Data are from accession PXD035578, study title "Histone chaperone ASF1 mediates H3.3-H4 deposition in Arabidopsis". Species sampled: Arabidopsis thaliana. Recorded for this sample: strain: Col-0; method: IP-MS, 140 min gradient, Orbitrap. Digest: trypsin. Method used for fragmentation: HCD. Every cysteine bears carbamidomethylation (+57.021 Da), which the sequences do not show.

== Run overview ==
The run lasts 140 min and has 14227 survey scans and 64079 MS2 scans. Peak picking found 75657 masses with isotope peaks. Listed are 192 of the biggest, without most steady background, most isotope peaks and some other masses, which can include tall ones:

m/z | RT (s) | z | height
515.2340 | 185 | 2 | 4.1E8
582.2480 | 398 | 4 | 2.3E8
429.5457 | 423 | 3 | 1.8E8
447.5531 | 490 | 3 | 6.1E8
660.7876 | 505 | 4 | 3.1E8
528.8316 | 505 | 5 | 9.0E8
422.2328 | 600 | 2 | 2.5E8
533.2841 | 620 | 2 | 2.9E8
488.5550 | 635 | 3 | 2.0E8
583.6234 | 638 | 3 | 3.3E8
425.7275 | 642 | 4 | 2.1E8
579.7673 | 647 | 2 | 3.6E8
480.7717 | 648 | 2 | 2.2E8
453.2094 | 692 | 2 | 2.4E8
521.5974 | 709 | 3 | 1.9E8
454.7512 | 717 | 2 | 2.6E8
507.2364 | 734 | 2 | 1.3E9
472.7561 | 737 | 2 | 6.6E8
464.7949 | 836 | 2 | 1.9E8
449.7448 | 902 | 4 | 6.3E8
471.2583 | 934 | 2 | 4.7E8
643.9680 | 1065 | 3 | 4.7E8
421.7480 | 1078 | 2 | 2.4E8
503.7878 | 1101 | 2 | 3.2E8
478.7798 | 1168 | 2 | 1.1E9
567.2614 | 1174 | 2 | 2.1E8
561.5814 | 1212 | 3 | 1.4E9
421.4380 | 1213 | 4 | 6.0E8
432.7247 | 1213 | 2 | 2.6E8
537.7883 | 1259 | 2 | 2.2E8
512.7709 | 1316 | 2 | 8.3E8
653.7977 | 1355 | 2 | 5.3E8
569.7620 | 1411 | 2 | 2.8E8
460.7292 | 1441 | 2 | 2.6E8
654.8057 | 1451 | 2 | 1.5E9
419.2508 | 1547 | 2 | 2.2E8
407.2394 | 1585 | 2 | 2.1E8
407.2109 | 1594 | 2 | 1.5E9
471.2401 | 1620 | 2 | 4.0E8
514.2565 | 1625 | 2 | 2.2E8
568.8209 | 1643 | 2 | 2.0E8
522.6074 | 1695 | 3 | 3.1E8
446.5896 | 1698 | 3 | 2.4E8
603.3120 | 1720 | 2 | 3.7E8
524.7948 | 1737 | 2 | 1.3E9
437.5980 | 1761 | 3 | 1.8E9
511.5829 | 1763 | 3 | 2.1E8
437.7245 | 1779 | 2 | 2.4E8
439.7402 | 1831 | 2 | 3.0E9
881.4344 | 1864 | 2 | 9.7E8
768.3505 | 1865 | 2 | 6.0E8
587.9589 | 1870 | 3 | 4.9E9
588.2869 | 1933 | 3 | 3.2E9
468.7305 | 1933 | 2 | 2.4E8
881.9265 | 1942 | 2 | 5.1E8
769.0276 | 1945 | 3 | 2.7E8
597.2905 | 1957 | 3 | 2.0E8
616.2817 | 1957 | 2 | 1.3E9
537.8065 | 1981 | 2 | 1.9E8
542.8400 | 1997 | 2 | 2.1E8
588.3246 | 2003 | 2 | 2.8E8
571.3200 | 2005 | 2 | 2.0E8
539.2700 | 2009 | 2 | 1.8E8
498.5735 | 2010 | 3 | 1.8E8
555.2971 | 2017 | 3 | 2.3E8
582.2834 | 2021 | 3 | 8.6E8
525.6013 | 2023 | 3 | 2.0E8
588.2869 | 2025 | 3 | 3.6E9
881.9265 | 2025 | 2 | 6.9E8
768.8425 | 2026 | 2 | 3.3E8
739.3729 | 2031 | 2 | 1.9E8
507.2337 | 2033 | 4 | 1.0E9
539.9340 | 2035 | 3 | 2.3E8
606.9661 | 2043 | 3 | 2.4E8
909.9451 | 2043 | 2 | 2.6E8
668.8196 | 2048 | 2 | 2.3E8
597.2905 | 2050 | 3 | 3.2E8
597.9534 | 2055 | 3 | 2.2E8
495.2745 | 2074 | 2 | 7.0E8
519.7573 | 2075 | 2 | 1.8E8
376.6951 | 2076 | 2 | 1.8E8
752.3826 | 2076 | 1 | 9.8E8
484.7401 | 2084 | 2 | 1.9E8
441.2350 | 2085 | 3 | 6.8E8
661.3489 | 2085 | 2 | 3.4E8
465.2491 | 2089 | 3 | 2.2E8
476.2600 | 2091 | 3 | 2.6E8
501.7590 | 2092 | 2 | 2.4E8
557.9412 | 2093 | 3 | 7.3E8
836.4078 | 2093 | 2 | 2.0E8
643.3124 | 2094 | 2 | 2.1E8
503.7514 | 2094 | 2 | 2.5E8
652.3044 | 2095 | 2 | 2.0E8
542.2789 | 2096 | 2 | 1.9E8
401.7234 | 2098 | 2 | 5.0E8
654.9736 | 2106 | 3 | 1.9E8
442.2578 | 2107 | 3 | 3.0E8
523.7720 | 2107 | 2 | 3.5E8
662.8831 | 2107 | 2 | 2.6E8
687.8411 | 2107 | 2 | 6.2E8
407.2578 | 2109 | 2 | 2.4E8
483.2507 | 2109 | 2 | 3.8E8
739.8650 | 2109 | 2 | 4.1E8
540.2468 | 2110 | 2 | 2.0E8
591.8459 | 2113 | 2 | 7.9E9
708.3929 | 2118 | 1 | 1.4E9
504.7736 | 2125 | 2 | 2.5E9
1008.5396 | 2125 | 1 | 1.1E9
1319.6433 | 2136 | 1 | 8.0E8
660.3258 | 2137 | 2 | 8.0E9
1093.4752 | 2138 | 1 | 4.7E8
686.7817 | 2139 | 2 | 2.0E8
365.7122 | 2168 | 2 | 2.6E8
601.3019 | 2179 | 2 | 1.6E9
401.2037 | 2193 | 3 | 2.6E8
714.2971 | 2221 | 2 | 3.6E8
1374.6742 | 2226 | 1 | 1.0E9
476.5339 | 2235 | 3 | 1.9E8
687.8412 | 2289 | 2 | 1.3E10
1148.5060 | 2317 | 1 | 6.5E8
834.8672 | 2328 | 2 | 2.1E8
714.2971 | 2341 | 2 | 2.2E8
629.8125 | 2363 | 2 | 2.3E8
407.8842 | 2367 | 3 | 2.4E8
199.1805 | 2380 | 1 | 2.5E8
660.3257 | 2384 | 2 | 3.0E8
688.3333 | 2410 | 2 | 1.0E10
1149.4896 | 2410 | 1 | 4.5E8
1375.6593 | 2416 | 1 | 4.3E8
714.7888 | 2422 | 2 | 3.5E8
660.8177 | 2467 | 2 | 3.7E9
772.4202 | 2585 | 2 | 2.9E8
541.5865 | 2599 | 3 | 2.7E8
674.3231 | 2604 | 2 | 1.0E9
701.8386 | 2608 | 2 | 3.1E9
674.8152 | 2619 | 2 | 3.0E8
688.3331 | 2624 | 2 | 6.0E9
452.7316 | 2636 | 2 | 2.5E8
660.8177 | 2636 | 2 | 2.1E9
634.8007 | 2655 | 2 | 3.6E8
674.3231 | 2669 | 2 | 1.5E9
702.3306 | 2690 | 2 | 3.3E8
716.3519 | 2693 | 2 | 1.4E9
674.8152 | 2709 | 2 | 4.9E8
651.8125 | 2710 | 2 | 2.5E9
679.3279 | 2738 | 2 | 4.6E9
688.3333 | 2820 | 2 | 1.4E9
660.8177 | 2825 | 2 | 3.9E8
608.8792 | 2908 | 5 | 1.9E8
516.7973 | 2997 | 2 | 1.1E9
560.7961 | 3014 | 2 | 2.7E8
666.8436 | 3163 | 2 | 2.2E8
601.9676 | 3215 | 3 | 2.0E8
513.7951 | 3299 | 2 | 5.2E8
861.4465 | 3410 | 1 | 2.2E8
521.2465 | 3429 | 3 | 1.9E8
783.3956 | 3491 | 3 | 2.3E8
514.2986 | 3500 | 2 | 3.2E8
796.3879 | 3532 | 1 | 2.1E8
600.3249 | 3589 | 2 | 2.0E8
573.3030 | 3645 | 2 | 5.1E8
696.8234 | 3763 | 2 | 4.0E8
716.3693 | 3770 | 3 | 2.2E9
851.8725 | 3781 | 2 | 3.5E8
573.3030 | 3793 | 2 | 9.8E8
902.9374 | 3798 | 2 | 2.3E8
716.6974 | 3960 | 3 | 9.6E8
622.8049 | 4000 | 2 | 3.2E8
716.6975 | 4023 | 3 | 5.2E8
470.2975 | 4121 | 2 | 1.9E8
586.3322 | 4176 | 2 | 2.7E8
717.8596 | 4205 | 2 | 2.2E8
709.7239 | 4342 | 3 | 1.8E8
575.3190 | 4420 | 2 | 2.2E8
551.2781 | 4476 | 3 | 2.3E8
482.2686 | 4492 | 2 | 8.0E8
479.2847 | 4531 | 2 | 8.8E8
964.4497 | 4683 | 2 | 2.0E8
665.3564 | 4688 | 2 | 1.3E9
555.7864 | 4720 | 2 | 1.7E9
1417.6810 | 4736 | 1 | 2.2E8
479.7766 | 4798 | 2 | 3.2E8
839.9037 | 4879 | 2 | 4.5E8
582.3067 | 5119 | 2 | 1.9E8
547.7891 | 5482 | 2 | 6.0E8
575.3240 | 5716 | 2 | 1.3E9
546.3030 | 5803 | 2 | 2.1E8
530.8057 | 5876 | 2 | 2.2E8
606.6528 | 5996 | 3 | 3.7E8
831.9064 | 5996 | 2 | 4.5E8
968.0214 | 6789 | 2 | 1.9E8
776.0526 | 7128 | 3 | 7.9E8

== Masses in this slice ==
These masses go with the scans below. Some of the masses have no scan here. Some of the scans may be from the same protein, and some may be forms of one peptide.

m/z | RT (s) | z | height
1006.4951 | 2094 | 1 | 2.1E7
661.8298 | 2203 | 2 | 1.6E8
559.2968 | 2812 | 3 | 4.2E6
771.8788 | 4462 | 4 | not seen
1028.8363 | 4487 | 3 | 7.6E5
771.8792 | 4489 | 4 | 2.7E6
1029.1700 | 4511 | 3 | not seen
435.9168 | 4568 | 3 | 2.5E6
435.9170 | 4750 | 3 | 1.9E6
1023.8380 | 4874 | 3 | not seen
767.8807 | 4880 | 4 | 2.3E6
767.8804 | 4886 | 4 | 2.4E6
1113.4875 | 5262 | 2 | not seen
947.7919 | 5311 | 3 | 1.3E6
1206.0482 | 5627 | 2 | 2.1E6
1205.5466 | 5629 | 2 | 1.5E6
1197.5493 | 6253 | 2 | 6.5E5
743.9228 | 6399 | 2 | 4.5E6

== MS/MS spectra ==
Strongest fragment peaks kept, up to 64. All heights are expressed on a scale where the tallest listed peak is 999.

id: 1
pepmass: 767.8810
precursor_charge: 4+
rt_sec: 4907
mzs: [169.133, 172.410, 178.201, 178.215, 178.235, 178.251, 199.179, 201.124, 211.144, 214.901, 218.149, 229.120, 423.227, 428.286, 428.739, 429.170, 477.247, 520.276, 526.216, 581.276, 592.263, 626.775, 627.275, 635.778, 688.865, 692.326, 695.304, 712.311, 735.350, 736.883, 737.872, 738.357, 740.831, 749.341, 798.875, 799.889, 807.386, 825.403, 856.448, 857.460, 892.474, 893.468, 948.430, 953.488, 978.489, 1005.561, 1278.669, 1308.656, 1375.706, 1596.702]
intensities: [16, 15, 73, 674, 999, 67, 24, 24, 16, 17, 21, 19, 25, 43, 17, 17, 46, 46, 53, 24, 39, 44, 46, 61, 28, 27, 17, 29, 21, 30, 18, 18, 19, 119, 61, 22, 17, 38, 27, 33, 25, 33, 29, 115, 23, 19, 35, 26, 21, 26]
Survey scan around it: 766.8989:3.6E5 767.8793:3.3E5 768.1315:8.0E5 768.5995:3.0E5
Peptide call: ARTDHMIQDDSLNVPPPVEPPTDDPIAK, probability 99%
Assignments:
| m/z | ion |
|---|---|
| 201.12 | y2-NH3+ |
| 218.15 | y2+ |
| 428.29 | y4+ |
| 477.25 | y9++ |
| 520.28 | internal PPPVE |
| 526.22 | internal PPTDD |
| 581.28 | b5+ |
| 592.26 | b10++ |
| 626.78 | b11-H2O++ |
| 627.28 | b11-H2O++ iso1 |
| 635.78 | b11++ |
| 692.33 | b12++ |
| 712.31 | b6+ |
| 736.88 | y14++ |
| 738.36 | b20+++ |
| 740.83 | b13-NH3++ |
| 749.34 | b13++ |
| 798.88 | b14++ |
| 807.39 | b7-H2O+ |
| 825.40 | b7+ |
| 856.45 | y8+ |
| 953.49 | y9+ |
| 1278.67 | y12+ |
| 1375.71 | y13+ |

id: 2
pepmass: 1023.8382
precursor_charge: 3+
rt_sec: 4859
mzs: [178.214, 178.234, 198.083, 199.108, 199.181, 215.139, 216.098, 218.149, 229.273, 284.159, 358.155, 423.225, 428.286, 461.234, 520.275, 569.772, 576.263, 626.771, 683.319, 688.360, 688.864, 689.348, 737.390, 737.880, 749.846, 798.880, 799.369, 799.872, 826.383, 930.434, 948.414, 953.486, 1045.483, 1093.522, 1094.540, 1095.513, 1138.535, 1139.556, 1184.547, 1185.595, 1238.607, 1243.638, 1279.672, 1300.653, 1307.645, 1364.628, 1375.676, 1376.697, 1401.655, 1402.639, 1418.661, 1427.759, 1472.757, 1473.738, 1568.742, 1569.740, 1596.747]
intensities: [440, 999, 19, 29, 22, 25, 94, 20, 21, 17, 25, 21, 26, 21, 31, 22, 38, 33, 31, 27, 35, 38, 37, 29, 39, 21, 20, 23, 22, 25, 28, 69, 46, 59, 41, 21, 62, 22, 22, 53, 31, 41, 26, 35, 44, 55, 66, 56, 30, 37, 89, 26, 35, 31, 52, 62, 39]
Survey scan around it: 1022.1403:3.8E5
Peptide call: ARTDHMIQDDSLNVPPPVEPPTDDPIAK selected as M+1, probability 55%
Assignments:
| m/z | ion |
|---|---|
| 218.15 | y2+ |
| 428.29 | y4+ |
| 626.77 | b11-H2O++ |
| 683.32 | b12-H2O++ |
| 688.36 | y13++ |
| 688.86 | y13++ iso1 |
| 798.88 | b14++ |
| 953.49 | y9+ |
| 1472.76 | y14+ |
| 1568.74 | a14+ |
| 1569.74 | a14+ iso1 |
| 1596.75 | b14+ |

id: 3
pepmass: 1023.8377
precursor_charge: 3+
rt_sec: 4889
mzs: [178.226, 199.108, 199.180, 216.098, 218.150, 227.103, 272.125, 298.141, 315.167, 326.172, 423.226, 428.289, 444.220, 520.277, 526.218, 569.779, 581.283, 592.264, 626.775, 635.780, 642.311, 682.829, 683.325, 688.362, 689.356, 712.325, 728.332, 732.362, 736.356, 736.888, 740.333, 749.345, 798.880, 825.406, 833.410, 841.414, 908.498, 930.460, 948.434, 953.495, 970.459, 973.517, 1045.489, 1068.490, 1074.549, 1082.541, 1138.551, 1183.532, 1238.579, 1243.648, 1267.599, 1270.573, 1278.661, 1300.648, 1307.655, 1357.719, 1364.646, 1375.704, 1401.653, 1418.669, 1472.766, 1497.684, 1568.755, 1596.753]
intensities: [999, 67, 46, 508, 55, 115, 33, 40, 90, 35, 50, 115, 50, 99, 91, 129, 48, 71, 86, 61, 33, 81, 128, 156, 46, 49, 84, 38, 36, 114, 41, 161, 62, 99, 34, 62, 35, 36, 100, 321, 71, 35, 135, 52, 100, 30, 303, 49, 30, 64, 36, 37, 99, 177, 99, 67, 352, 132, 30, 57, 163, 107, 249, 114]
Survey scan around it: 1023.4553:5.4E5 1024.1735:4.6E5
Peptide call: ARTDHMIQDDSLNVPPPVEPPTDDPIAK selected as M+1, probability 99%
Assignments:
| m/z | ion |
|---|---|
| 218.15 | y2+ |
| 315.17 | internal SLN |
| 326.17 | internal PVE |
| 423.23 | internal PPVE |
| 428.29 | y4+ |
| 444.22 | b4+ |
| 520.28 | internal PPPVE |
| 526.22 | internal PPTDD |
| 581.28 | b5+ |
| 592.26 | b10++ |
| 626.78 | b11-H2O++ |
| 635.78 | b11++ |
| 683.33 | b12-H2O++ |
| 688.36 | y13++ |
| 712.33 | b6+ |
| 736.89 | y14++ |
| 740.33 | b13-H2O++ |
| 749.35 | b13++ |
| 798.88 | b14++ |
| 825.41 | b7+ |
| 953.50 | y9+ |
| 1068.49 | b9+ |
| 1082.54 | y10+ |
| 1183.53 | b10+ |
| 1278.66 | y12+ |
| 1357.72 | y13-H2O+ |
| 1375.70 | y13+ |
| 1472.77 | y14+ |
| 1497.68 | b13+ |
| 1568.76 | a14+ |
| 1596.75 | b14+ |

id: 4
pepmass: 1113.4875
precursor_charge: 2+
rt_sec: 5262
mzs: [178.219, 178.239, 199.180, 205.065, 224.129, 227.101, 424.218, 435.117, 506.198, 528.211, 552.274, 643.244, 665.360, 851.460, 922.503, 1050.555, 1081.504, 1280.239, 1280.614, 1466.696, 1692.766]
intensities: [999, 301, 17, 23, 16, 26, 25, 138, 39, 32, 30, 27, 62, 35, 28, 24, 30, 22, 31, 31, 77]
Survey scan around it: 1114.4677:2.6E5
Peptide call: M(+15.99)GDDVPEWDDQASVIQNYK, probability 99%
Assignments:
| m/z | ion |
|---|---|
| 205.07 | b2+ |
| 424.22 | y3+ |
| 435.12 | b4+ |
| 528.21 | internal PEWD |
| 552.27 | y4+ |
| 665.36 | y5+ |
| 851.46 | y7+ |
| 922.50 | y8+ |
| 1050.56 | y9+ |
| 1280.61 | y11+ |
| 1466.70 | y12+ |
| 1692.77 | y14+ |

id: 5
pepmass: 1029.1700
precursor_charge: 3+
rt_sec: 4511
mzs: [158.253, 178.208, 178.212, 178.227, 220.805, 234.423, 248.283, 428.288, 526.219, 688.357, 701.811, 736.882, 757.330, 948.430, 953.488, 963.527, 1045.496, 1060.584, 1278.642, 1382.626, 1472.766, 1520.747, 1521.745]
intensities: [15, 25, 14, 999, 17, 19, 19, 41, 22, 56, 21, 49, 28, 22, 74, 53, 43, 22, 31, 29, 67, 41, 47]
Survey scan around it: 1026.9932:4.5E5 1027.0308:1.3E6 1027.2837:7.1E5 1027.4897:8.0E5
Peptide call: ARTDHM(+15.99)IQDDSLNVPPPVEPPTDDPIAK selected as M+1, probability 60%
Assignments:
| m/z | ion |
|---|---|
| 428.29 | y4+ |
| 688.36 | y13++ |
| 736.88 | y14++ |
| 757.33 | b13++ |
| 953.49 | y9+ |
| 1278.64 | y12+ |
| 1382.63 | b12-NH3+ |
| 1472.77 | y14+ |

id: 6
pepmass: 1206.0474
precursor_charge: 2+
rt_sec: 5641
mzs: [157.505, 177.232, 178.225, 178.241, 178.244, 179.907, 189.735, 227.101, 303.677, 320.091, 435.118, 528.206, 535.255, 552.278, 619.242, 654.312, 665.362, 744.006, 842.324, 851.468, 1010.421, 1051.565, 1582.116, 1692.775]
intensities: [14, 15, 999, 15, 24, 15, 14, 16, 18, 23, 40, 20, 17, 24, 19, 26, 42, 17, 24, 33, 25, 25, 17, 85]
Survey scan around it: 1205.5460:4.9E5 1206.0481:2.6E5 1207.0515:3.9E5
Peptide call: ALM(+15.99)GDDVPEWDDQASVIQNYK selected as M+1, probability 90%
Assignments:
| m/z | ion |
|---|---|
| 535.26 | y4-NH3+ |
| 552.28 | y4+ |
| 619.24 | b6+ |
| 654.31 | b7-CH4SO+ |
| 665.36 | y5+ |
| 851.47 | y7+ |
| 1692.78 | y14+ |

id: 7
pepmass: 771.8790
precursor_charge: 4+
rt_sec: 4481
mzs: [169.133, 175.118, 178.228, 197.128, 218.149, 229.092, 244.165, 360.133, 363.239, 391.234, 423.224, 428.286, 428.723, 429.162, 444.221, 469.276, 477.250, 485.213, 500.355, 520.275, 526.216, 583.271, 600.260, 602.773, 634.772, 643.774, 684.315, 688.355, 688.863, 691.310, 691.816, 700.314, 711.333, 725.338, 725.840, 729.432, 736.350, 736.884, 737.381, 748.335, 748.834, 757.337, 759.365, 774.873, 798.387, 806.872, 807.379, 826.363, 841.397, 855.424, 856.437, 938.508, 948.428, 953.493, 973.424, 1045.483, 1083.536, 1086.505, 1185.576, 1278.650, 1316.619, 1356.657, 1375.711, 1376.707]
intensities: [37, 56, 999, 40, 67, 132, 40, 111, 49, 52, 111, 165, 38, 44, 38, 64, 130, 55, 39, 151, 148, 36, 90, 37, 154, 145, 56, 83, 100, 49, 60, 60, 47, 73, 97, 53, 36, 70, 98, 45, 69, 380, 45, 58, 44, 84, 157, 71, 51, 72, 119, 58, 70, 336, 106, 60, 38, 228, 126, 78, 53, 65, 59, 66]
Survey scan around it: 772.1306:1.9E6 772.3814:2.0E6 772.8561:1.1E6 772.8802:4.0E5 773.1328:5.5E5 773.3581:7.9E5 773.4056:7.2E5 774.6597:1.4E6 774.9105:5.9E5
Relative to scan 1, the neutral mass is about 15.99 Da heavier. The peaks in common include scan 1's y2+, y4+, y8+, y9+, y9++, y12+, y13+ and y14++. Moved by the same mass, divided by the ion's charge: that scan's b7+ to 841.40, b10++ to 600.26, b11++ to 643.77, b12++ to 700.31, b13++ to 757.34.
Peptide call: ARTDHM(+15.99)IQDDSLNVPPPVEPPTDDPIAK, probability 90%
Assignments:
| m/z | ion |
|---|---|
| 218.15 | y2+ |
| 391.23 | internal VPPP |
| 423.22 | internal PPVE |
| 428.29 | y4+ |
| 428.72 | y8++ |
| 429.16 | internal PTDD |
| 444.22 | b4+ |
| 477.25 | y9++ |
| 520.28 | internal PPPVE |
| 526.22 | internal PPTDD |
| 600.26 | b10++ |
| 634.77 | b11-H2O++ |
| 643.77 | b11++ |
| 688.36 | y13++ |
| 688.86 | y13++ iso1 |
| 691.31 | b12-H2O++ |
| 691.82 | b12-H2O++ iso1 |
| 700.31 | b12++ |
| 711.33 | b19+++ |
| 736.88 | y14++ |
| 737.38 | y14++ iso1 |
| 748.34 | b13-H2O++ |
| 748.83 | b13-H2O++ iso1 |
| 757.34 | b13++ |
| 806.87 | b14++ |
| 807.38 | b14++ iso1 |
| 841.40 | b7+ |
| 856.44 | y8+ |
| 953.49 | y9+ |
| 1278.65 | y12+ |
| 1375.71 | y13+ |
| 1376.71 | y13+ iso1 |

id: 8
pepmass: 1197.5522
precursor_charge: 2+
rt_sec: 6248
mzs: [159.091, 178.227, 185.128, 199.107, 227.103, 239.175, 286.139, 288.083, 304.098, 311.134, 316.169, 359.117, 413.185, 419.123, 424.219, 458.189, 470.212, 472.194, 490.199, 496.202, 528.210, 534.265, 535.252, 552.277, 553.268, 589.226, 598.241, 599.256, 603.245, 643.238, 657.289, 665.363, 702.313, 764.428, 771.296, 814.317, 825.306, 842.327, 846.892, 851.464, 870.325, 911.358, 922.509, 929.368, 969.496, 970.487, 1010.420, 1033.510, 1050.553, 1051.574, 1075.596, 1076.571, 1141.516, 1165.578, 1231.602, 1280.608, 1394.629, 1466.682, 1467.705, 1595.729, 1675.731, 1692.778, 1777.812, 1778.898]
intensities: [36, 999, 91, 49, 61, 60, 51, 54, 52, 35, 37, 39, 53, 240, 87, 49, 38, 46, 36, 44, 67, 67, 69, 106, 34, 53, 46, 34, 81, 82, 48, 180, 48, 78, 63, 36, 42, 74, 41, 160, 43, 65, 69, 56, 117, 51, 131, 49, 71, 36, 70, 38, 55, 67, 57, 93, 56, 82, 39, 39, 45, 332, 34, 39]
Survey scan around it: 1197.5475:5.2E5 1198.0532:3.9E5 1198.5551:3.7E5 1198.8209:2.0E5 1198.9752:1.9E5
Compared with scan 4, the neutral mass is about 168.13 Da heavier. The peaks in common include that scan's y4+, y5+, y7+, y8+, y9+, y11+, y12+ and y14+. Shifted by that mass: that scan's b4+ to 603.25 (b6+ here).
Peptide call: ALMGDDVPEWDDQASVIQNYK, probability 99%
Assignments:
| m/z | ion |
|---|---|
| 159.09 | Imm-W |
| 185.13 | b2+ |
| 288.08 | internal GDD |
| 304.10 | internal MGD |
| 316.17 | b3+ |
| 359.12 | internal DDQ |
| 419.12 | internal MGDD |
| 424.22 | y3+ |
| 470.21 | b5-H2O+ |
| 528.21 | internal PEWD |
| 534.27 | y4-H2O+ |
| 535.25 | y4-NH3+ |
| 552.28 | y4+ |
| 603.25 | b6+ |
| 643.24 | internal PEWDD |
| 665.36 | y5+ |
| 702.31 | b7+ |
| 764.43 | y6+ |
| 771.30 | internal PEWDDQ |
| 846.89 | y14++ |
| 851.46 | y7+ |
| 922.51 | y8+ |
| 1050.55 | y9+ |
| 1165.58 | y10+ |
| 1280.61 | y11+ |
| 1466.68 | y12+ |
| 1595.73 | y13+ |
| 1675.73 | y14-NH3+ |
| 1692.78 | y14+ |

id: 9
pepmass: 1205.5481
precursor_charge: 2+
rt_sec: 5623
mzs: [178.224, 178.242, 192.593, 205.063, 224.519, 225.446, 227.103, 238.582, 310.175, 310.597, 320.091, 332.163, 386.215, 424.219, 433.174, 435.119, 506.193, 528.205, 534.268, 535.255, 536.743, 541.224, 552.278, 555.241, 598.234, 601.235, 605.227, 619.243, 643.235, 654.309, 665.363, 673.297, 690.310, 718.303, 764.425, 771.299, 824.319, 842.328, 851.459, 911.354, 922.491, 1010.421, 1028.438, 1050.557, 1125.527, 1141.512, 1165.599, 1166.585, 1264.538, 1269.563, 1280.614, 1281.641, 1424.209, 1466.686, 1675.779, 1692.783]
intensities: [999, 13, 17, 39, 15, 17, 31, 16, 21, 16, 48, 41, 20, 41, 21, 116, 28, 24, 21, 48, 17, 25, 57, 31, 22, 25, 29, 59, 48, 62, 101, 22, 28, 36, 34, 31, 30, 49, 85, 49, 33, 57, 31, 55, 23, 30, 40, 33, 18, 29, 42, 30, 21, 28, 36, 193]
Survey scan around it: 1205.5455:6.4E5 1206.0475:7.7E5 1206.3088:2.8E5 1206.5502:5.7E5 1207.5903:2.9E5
Compared with scan 8, this peptide measures about 15.99 Da heavier. Recurring here: scan 8's y6+, y7+, y8+, y9+, y10+, y11+, y12+ and y14+. Moved by the same mass: that scan's b3+ to 332.16, b6+ to 619.24, b7+ to 718.30.
Peptide call: ALM(+15.99)GDDVPEWDDQASVIQNYK, probability 99%
Assignments:
| m/z | ion |
|---|---|
| 310.18 | y2+ |
| 320.09 | internal M(+15.99)GD |
| 332.16 | b3+ |
| 424.22 | y3+ |
| 433.17 | internal LM(+15.99)GD |
| 435.12 | internal M(+15.99)GDD |
| 528.21 | internal PEWD |
| 534.27 | y4-H2O+ |
| 535.26 | y4-NH3+ |
| 552.28 | y4+ |
| 555.24 | b6-CH4SO+ |
| 601.24 | b6-H2O+ |
| 619.24 | b6+ |
| 643.24 | internal PEWDD |
| 654.31 | b7-CH4SO+ |
| 665.36 | y5+ |
| 690.31 | a7+ |
| 718.30 | b7+ |
| 764.43 | y6+ |
| 851.46 | y7+ |
| 922.49 | y8+ |
| 1050.56 | y9+ |
| 1165.60 | y10+ |
| 1280.61 | y11+ |
| 1466.69 | y12+ |
| 1675.78 | y14-NH3+ |
| 1692.78 | y14+ |

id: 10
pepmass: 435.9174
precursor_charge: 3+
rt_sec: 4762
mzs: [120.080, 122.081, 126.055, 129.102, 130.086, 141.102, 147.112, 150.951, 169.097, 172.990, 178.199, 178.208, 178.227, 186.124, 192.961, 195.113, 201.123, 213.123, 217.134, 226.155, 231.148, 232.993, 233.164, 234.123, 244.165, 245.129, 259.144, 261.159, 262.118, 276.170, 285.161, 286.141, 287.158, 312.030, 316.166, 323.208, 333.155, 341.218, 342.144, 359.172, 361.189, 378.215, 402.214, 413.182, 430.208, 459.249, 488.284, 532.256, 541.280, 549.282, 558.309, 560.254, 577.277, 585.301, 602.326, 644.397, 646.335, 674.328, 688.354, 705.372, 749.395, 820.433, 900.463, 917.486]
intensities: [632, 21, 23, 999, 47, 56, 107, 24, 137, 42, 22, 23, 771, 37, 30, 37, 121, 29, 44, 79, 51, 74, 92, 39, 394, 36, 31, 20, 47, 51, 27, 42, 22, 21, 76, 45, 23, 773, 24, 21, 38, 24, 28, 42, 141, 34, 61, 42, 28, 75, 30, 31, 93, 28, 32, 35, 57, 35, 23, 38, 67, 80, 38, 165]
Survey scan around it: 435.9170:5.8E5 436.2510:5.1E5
Peptide call: IFKPAFNFPPK, probability 99%
Assignments:
| m/z | ion |
|---|---|
| 120.08 | Imm-F |
| 129.10 | y1-H2O+ |
| 130.09 | y1-NH3+ |
| 141.10 | internal PA-CO |
| 147.11 | y1+ |
| 169.10 | internal PA |
| 186.12 | b3-H2O++ |
| 195.11 | internal PP |
| 217.13 | internal FP-CO |
| 226.16 | y2-H2O+ |
| 233.16 | a2+ |
| 234.12 | internal FN-CO |
| 244.17 | y2+ |
| 245.13 | internal FP |
| 261.16 | b2+ |
| 262.12 | internal FN |
| 276.17 | internal FK |
| 316.17 | internal PAF |
| 323.21 | y3-H2O+ |
| 333.16 | internal AFN |
| 341.22 | y3+ |
| 359.17 | internal NFP |
| 430.21 | internal PAFN |
| 459.25 | y8++ |
| 488.28 | y4+ |
| 577.28 | internal PAFNF |
| 585.30 | y5-NH3+ |
| 602.33 | y5+ |
| 674.33 | internal PAFNFP |
| 749.40 | y6+ |
| 820.43 | y7+ |
| 900.46 | y8-NH3+ |
| 917.49 | y8+ |

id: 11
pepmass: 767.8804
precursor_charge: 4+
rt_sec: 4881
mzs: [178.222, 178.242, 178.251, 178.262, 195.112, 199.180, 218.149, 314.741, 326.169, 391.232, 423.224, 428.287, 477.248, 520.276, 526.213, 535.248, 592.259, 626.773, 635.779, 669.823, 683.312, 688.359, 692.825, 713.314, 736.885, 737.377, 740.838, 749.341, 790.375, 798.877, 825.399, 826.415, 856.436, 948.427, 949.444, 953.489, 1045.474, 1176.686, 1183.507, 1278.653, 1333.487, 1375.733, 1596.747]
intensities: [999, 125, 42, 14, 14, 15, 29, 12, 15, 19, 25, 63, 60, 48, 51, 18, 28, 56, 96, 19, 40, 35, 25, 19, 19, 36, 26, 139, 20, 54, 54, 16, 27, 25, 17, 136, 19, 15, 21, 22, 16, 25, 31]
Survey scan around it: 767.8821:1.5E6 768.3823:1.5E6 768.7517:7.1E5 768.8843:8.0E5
Same precursor as scan 1 and at about the same time. Recurring here: that scan's y2+, y4+, y8+, y9+, y9++, y12+, y13+ and y14++.
Peptide call: ARTDHMIQDDSLNVPPPVEPPTDDPIAK, probability 90%
Assignments:
| m/z | ion |
|---|---|
| 218.15 | y2+ |
| 326.17 | internal PVE |
| 391.23 | internal VPPP |
| 423.22 | internal PPVE |
| 428.29 | y4+ |
| 477.25 | y9++ |
| 520.28 | internal PPPVE |
| 526.21 | internal PPTDD |
| 592.26 | b10++ |
| 626.77 | b11-H2O++ |
| 635.78 | b11++ |
| 683.31 | b12-H2O++ |
| 688.36 | y13++ |
| 736.89 | y14++ |
| 740.84 | b13-NH3++ |
| 749.34 | b13++ |
| 790.38 | b14-NH3++ |
| 798.88 | b14++ |
| 825.40 | b7+ |
| 856.44 | y8+ |
| 953.49 | y9+ |
| 1183.51 | b10+ |
| 1278.65 | y12+ |
| 1375.73 | y13+ |
| 1596.75 | b14+ |

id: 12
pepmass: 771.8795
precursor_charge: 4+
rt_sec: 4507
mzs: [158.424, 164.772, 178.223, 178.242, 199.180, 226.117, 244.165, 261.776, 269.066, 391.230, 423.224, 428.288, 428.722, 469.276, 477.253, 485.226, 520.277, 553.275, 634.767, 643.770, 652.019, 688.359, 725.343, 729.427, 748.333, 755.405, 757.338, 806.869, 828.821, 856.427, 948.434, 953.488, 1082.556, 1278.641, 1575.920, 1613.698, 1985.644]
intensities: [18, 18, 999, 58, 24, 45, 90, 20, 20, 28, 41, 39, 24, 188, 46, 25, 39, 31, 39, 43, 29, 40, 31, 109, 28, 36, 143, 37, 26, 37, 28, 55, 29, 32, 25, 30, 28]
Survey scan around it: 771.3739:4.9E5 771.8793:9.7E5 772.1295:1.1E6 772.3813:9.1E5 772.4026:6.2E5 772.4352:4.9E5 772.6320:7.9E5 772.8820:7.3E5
Same precursor as scan 7 and at about the same time. The peaks in common include scan 7's b14++, y4+, y8+, y8++, y9+, y9++, y12+ and y13++.
Peptide call: ARTDHM(+15.99)IQDDSLNVPPPVEPPTDDPIAK, probability 90%
Assignments:
| m/z | ion |
|---|---|
| 391.23 | internal VPPP |
| 423.22 | internal PPVE |
| 428.29 | y4+ |
| 428.72 | y8++ |
| 477.25 | y9++ |
| 485.23 | b8++ |
| 520.28 | internal PPPVE |
| 634.77 | b11-H2O++ |
| 643.77 | b11++ |
| 688.36 | y13++ |
| 748.33 | b13-H2O++ |
| 757.34 | b13++ |
| 806.87 | b14++ |
| 856.43 | y8+ |
| 953.49 | y9+ |
| 1082.56 | y10+ |
| 1278.64 | y12+ |

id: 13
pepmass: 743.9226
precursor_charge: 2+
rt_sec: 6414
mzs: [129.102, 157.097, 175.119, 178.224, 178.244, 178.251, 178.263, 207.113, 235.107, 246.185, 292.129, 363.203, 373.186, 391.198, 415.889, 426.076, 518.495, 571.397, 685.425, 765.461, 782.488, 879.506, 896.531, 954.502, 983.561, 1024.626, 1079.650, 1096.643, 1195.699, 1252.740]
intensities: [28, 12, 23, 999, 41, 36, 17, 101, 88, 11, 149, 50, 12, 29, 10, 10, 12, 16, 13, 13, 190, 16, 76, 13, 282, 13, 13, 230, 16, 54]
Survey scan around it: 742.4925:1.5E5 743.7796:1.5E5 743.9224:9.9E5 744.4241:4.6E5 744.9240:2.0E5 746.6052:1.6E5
Peptide call: SFGVISNPNLLGIR, probability 99%
Assignments:
| m/z | ion |
|---|---|
| 129.10 | internal GV-CO |
| 157.10 | internal GV |
| 175.12 | y1+ |
| 207.11 | a2+ |
| 235.11 | b2+ |
| 292.13 | b3+ |
| 363.20 | a4+ |
| 373.19 | b4-H2O+ |
| 391.20 | b4+ |
| 571.40 | y5+ |
| 765.46 | y7-NH3+ |
| 782.49 | y7+ |
| 879.51 | y8-NH3+ |
| 896.53 | y8+ |
| 983.56 | y9+ |
| 1096.64 | y10+ |
| 1252.74 | y12+ |

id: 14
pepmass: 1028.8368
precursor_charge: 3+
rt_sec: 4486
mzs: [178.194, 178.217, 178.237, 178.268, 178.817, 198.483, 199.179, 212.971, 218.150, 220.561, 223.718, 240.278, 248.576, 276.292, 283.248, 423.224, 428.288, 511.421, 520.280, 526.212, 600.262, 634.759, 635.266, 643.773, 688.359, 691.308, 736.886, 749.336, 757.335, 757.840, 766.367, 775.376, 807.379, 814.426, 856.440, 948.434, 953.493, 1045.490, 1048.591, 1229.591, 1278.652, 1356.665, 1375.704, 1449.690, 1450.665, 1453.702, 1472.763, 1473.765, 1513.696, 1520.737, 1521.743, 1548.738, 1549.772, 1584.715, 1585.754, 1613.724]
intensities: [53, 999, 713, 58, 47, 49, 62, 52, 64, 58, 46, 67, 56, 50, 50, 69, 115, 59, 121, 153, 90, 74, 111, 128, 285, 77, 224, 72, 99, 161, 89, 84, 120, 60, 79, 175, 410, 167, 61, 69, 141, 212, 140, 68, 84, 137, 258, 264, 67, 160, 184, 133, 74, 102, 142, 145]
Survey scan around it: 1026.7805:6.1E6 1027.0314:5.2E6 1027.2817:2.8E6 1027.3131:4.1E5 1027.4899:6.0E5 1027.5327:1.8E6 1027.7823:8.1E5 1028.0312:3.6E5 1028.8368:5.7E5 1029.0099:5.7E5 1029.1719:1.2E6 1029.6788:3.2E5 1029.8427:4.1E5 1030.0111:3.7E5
The same neutral mass as scan 12, at another charge and at about the same time. The peaks in common include scan 12's b11++, b13++, y4+, y8+, y9+, y12+ and y13++.
Peptide call: ARTDHM(+15.99)IQDDSLNVPPPVEPPTDDPIAK, probability 90%
Assignments:
| m/z | ion |
|---|---|
| 218.15 | y2+ |
| 423.22 | internal PPVE |
| 428.29 | y4+ |
| 520.28 | internal PPPVE |
| 526.21 | internal PPTDD |
| 600.26 | b10++ |
| 634.76 | b11-H2O++ |
| 635.27 | b11-NH3++ |
| 643.77 | b11++ |
| 688.36 | y13++ |
| 691.31 | b12-H2O++ |
| 736.89 | y14++ |
| 757.34 | b13++ |
| 757.84 | b13++ iso1 |
| 856.44 | y8+ |
| 953.49 | y9+ |
| 1278.65 | y12+ |
| 1375.70 | y13+ |
| 1472.76 | y14+ |
| 1473.77 | y14+ iso1 |
| 1513.70 | b13+ |
| 1548.74 | b14-CH4SO+ |

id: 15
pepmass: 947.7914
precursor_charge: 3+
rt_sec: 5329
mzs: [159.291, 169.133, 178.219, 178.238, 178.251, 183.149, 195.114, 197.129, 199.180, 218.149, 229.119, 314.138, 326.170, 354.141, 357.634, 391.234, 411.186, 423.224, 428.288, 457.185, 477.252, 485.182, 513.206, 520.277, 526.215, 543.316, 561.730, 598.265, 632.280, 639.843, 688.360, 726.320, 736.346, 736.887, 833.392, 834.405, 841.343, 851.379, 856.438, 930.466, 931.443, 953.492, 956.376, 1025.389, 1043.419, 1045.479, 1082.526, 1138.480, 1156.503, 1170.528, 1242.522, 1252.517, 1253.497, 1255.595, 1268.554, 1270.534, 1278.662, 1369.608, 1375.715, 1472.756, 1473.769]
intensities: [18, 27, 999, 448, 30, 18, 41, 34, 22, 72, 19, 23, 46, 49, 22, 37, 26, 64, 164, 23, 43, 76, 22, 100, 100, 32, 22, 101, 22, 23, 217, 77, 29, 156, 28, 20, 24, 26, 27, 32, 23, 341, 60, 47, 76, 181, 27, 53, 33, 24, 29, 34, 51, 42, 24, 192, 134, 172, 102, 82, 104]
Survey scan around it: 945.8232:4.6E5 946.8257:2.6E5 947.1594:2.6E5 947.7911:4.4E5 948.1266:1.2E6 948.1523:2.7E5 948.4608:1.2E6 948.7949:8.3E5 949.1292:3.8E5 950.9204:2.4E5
Relative to scan 11, this peptide measures about 227.14 Da lighter. The peaks in common include that scan's y4+, y8+, y9+, y9++, y12+, y13+, y13++ and y14++. Moved by the same mass: that scan's b7+ to 598.27 (b5+ here), b10+ to 956.38 (b8+ here), b14+ to 1369.61 (b12+ here).
Peptide call: TDHMIQDDSLNVPPPVEPPTDDPIAK, probability 99%
Assignments:
| m/z | ion |
|---|---|
| 169.13 | internal VP-CO |
| 195.11 | internal PP |
| 197.13 | internal VP |
| 218.15 | y2+ |
| 229.12 | internal VE |
| 314.14 | internal PTD |
| 326.17 | internal PVE |
| 354.14 | b3+ |
| 391.23 | internal VPPP |
| 411.19 | internal PPTD |
| 423.22 | internal PPVE |
| 428.29 | y4+ |
| 457.19 | a4+ |
| 477.25 | y9++ |
| 485.18 | b4+ |
| 513.21 | b9-H2O++ |
| 520.28 | internal PPPVE |
| 526.22 | internal PPTDD |
| 543.32 | y5+ |
| 598.27 | b5+ |
| 639.84 | y12++ |
| 688.36 | y13++ |
| 726.32 | b6+ |
| 736.89 | y14++ |
| 841.34 | b7+ |
| 856.44 | y8+ |
| 953.49 | y9+ |
| 956.38 | b8+ |
| 1025.39 | b9-H2O+ |
| 1043.42 | b9+ |
| 1082.53 | y10+ |
| 1138.48 | b10-H2O+ |
| 1156.50 | b10+ |
| 1252.52 | b11-H2O+ |
| 1253.50 | b11-NH3+ |
| 1270.53 | b11+ |
| 1278.66 | y12+ |
| 1369.61 | b12+ |
| 1375.72 | y13+ |
| 1472.76 | y14+ |
| 1473.77 | y14+ iso1 |

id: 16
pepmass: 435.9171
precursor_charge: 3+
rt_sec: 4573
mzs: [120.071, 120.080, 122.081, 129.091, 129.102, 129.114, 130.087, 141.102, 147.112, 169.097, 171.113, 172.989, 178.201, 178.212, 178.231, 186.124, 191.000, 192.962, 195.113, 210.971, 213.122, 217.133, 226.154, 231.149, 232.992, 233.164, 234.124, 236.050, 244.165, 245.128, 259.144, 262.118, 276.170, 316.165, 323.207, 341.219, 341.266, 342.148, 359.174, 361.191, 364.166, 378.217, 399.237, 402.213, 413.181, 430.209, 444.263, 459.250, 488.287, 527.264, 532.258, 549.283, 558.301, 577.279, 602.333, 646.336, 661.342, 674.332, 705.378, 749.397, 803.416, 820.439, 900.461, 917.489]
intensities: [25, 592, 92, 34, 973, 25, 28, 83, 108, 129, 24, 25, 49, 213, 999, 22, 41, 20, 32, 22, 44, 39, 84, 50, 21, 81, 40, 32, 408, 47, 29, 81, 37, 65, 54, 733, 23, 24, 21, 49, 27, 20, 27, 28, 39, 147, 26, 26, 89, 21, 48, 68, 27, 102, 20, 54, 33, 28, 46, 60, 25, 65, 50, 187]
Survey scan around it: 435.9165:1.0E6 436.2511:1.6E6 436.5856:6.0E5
Same precursor as scan 10, but 3 min earlier. The peaks in common include scan 10's y2+, y3+, y4+, y5+, y6+, y7+, y8+ and y8++.
Peptide call: IFKPAFNFPPK, probability 99%
Assignments:
| m/z | ion |
|---|---|
| 120.08 | Imm-F |
| 129.10 | y1-H2O+ |
| 130.09 | y1-NH3+ |
| 147.11 | y1+ |
| 171.11 | y3++ |
| 186.12 | b3-H2O++ |
| 226.15 | y2-H2O+ |
| 233.16 | a2+ |
| 244.17 | y2+ |
| 316.17 | internal PAF |
| 323.21 | y3-H2O+ |
| 341.22 | y3+ |
| 359.17 | internal NFP |
| 402.21 | y7-NH3++ |
| 430.21 | internal PAFN |
| 444.26 | internal FKPA |
| 459.25 | y8++ |
| 488.29 | y4+ |
| 577.28 | internal PAFNF |
| 602.33 | y5+ |
| 674.33 | internal PAFNFP |
| 749.40 | y6+ |
| 803.42 | y7-NH3+ |
| 820.44 | y7+ |
| 900.46 | y8-NH3+ |
| 917.49 | y8+ |

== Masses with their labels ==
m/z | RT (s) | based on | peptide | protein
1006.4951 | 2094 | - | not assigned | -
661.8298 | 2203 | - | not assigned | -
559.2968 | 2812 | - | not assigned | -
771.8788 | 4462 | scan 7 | ARTDHM(+15.99)IQDDSLNVPPPVEPPTDDPIAK | Nucleolar protein 16 (A0A654E7I8)
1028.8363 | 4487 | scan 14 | ARTDHM(+15.99)IQDDSLNVPPPVEPPTDDPIAK | Nucleolar protein 16 (A0A654E7I8)
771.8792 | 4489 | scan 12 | ARTDHM(+15.99)IQDDSLNVPPPVEPPTDDPIAK | Nucleolar protein 16 (A0A654E7I8)
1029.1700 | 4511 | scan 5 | ARTDHM(+15.99)IQDDSLNVPPPVEPPTDDPIAK selected as M+1 (uncertain) | Nucleolar protein 16 (A0A654E7I8), if the peptide is right
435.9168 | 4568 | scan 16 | IFKPAFNFPPK | Nucleolar protein 16 (A0A654E7I8)
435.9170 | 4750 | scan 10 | IFKPAFNFPPK | Nucleolar protein 16 (A0A654E7I8)
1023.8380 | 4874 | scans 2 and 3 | ARTDHMIQDDSLNVPPPVEPPTDDPIAK selected as M+1 | Nucleolar protein 16 (A0A654E7I8)
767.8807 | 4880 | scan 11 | ARTDHMIQDDSLNVPPPVEPPTDDPIAK | Nucleolar protein 16 (A0A654E7I8)
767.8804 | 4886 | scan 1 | ARTDHMIQDDSLNVPPPVEPPTDDPIAK | Nucleolar protein 16 (A0A654E7I8)
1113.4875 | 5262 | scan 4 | M(+15.99)GDDVPEWDDQASVIQNYK | Nucleolar protein 16 (A0A654E7I8)
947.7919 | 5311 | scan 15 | TDHMIQDDSLNVPPPVEPPTDDPIAK | Nucleolar protein 16 (A0A654E7I8)
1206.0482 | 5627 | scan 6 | ALM(+15.99)GDDVPEWDDQASVIQNYK selected as M+1 | Nucleolar protein 16 (A0A654E7I8)
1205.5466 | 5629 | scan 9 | ALM(+15.99)GDDVPEWDDQASVIQNYK | Nucleolar protein 16 (A0A654E7I8)
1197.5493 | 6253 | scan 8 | ALMGDDVPEWDDQASVIQNYK | Nucleolar protein 16 (A0A654E7I8)
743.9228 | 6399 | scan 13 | SFGVISNPNLLGIR | Nucleolar protein 16 (A0A654E7I8)

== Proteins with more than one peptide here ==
- Scans 1, 3, 4, 6, 7, 8, 9, 10, 11, 12, 13, 14, 15 and 16: 6 peptides of Nucleolar protein 16 (At1g02870, A0A654E7I8). These scans cover residues 26-36 and 39-101 of its 193 residues. Scans 2 and 5 may belong here too.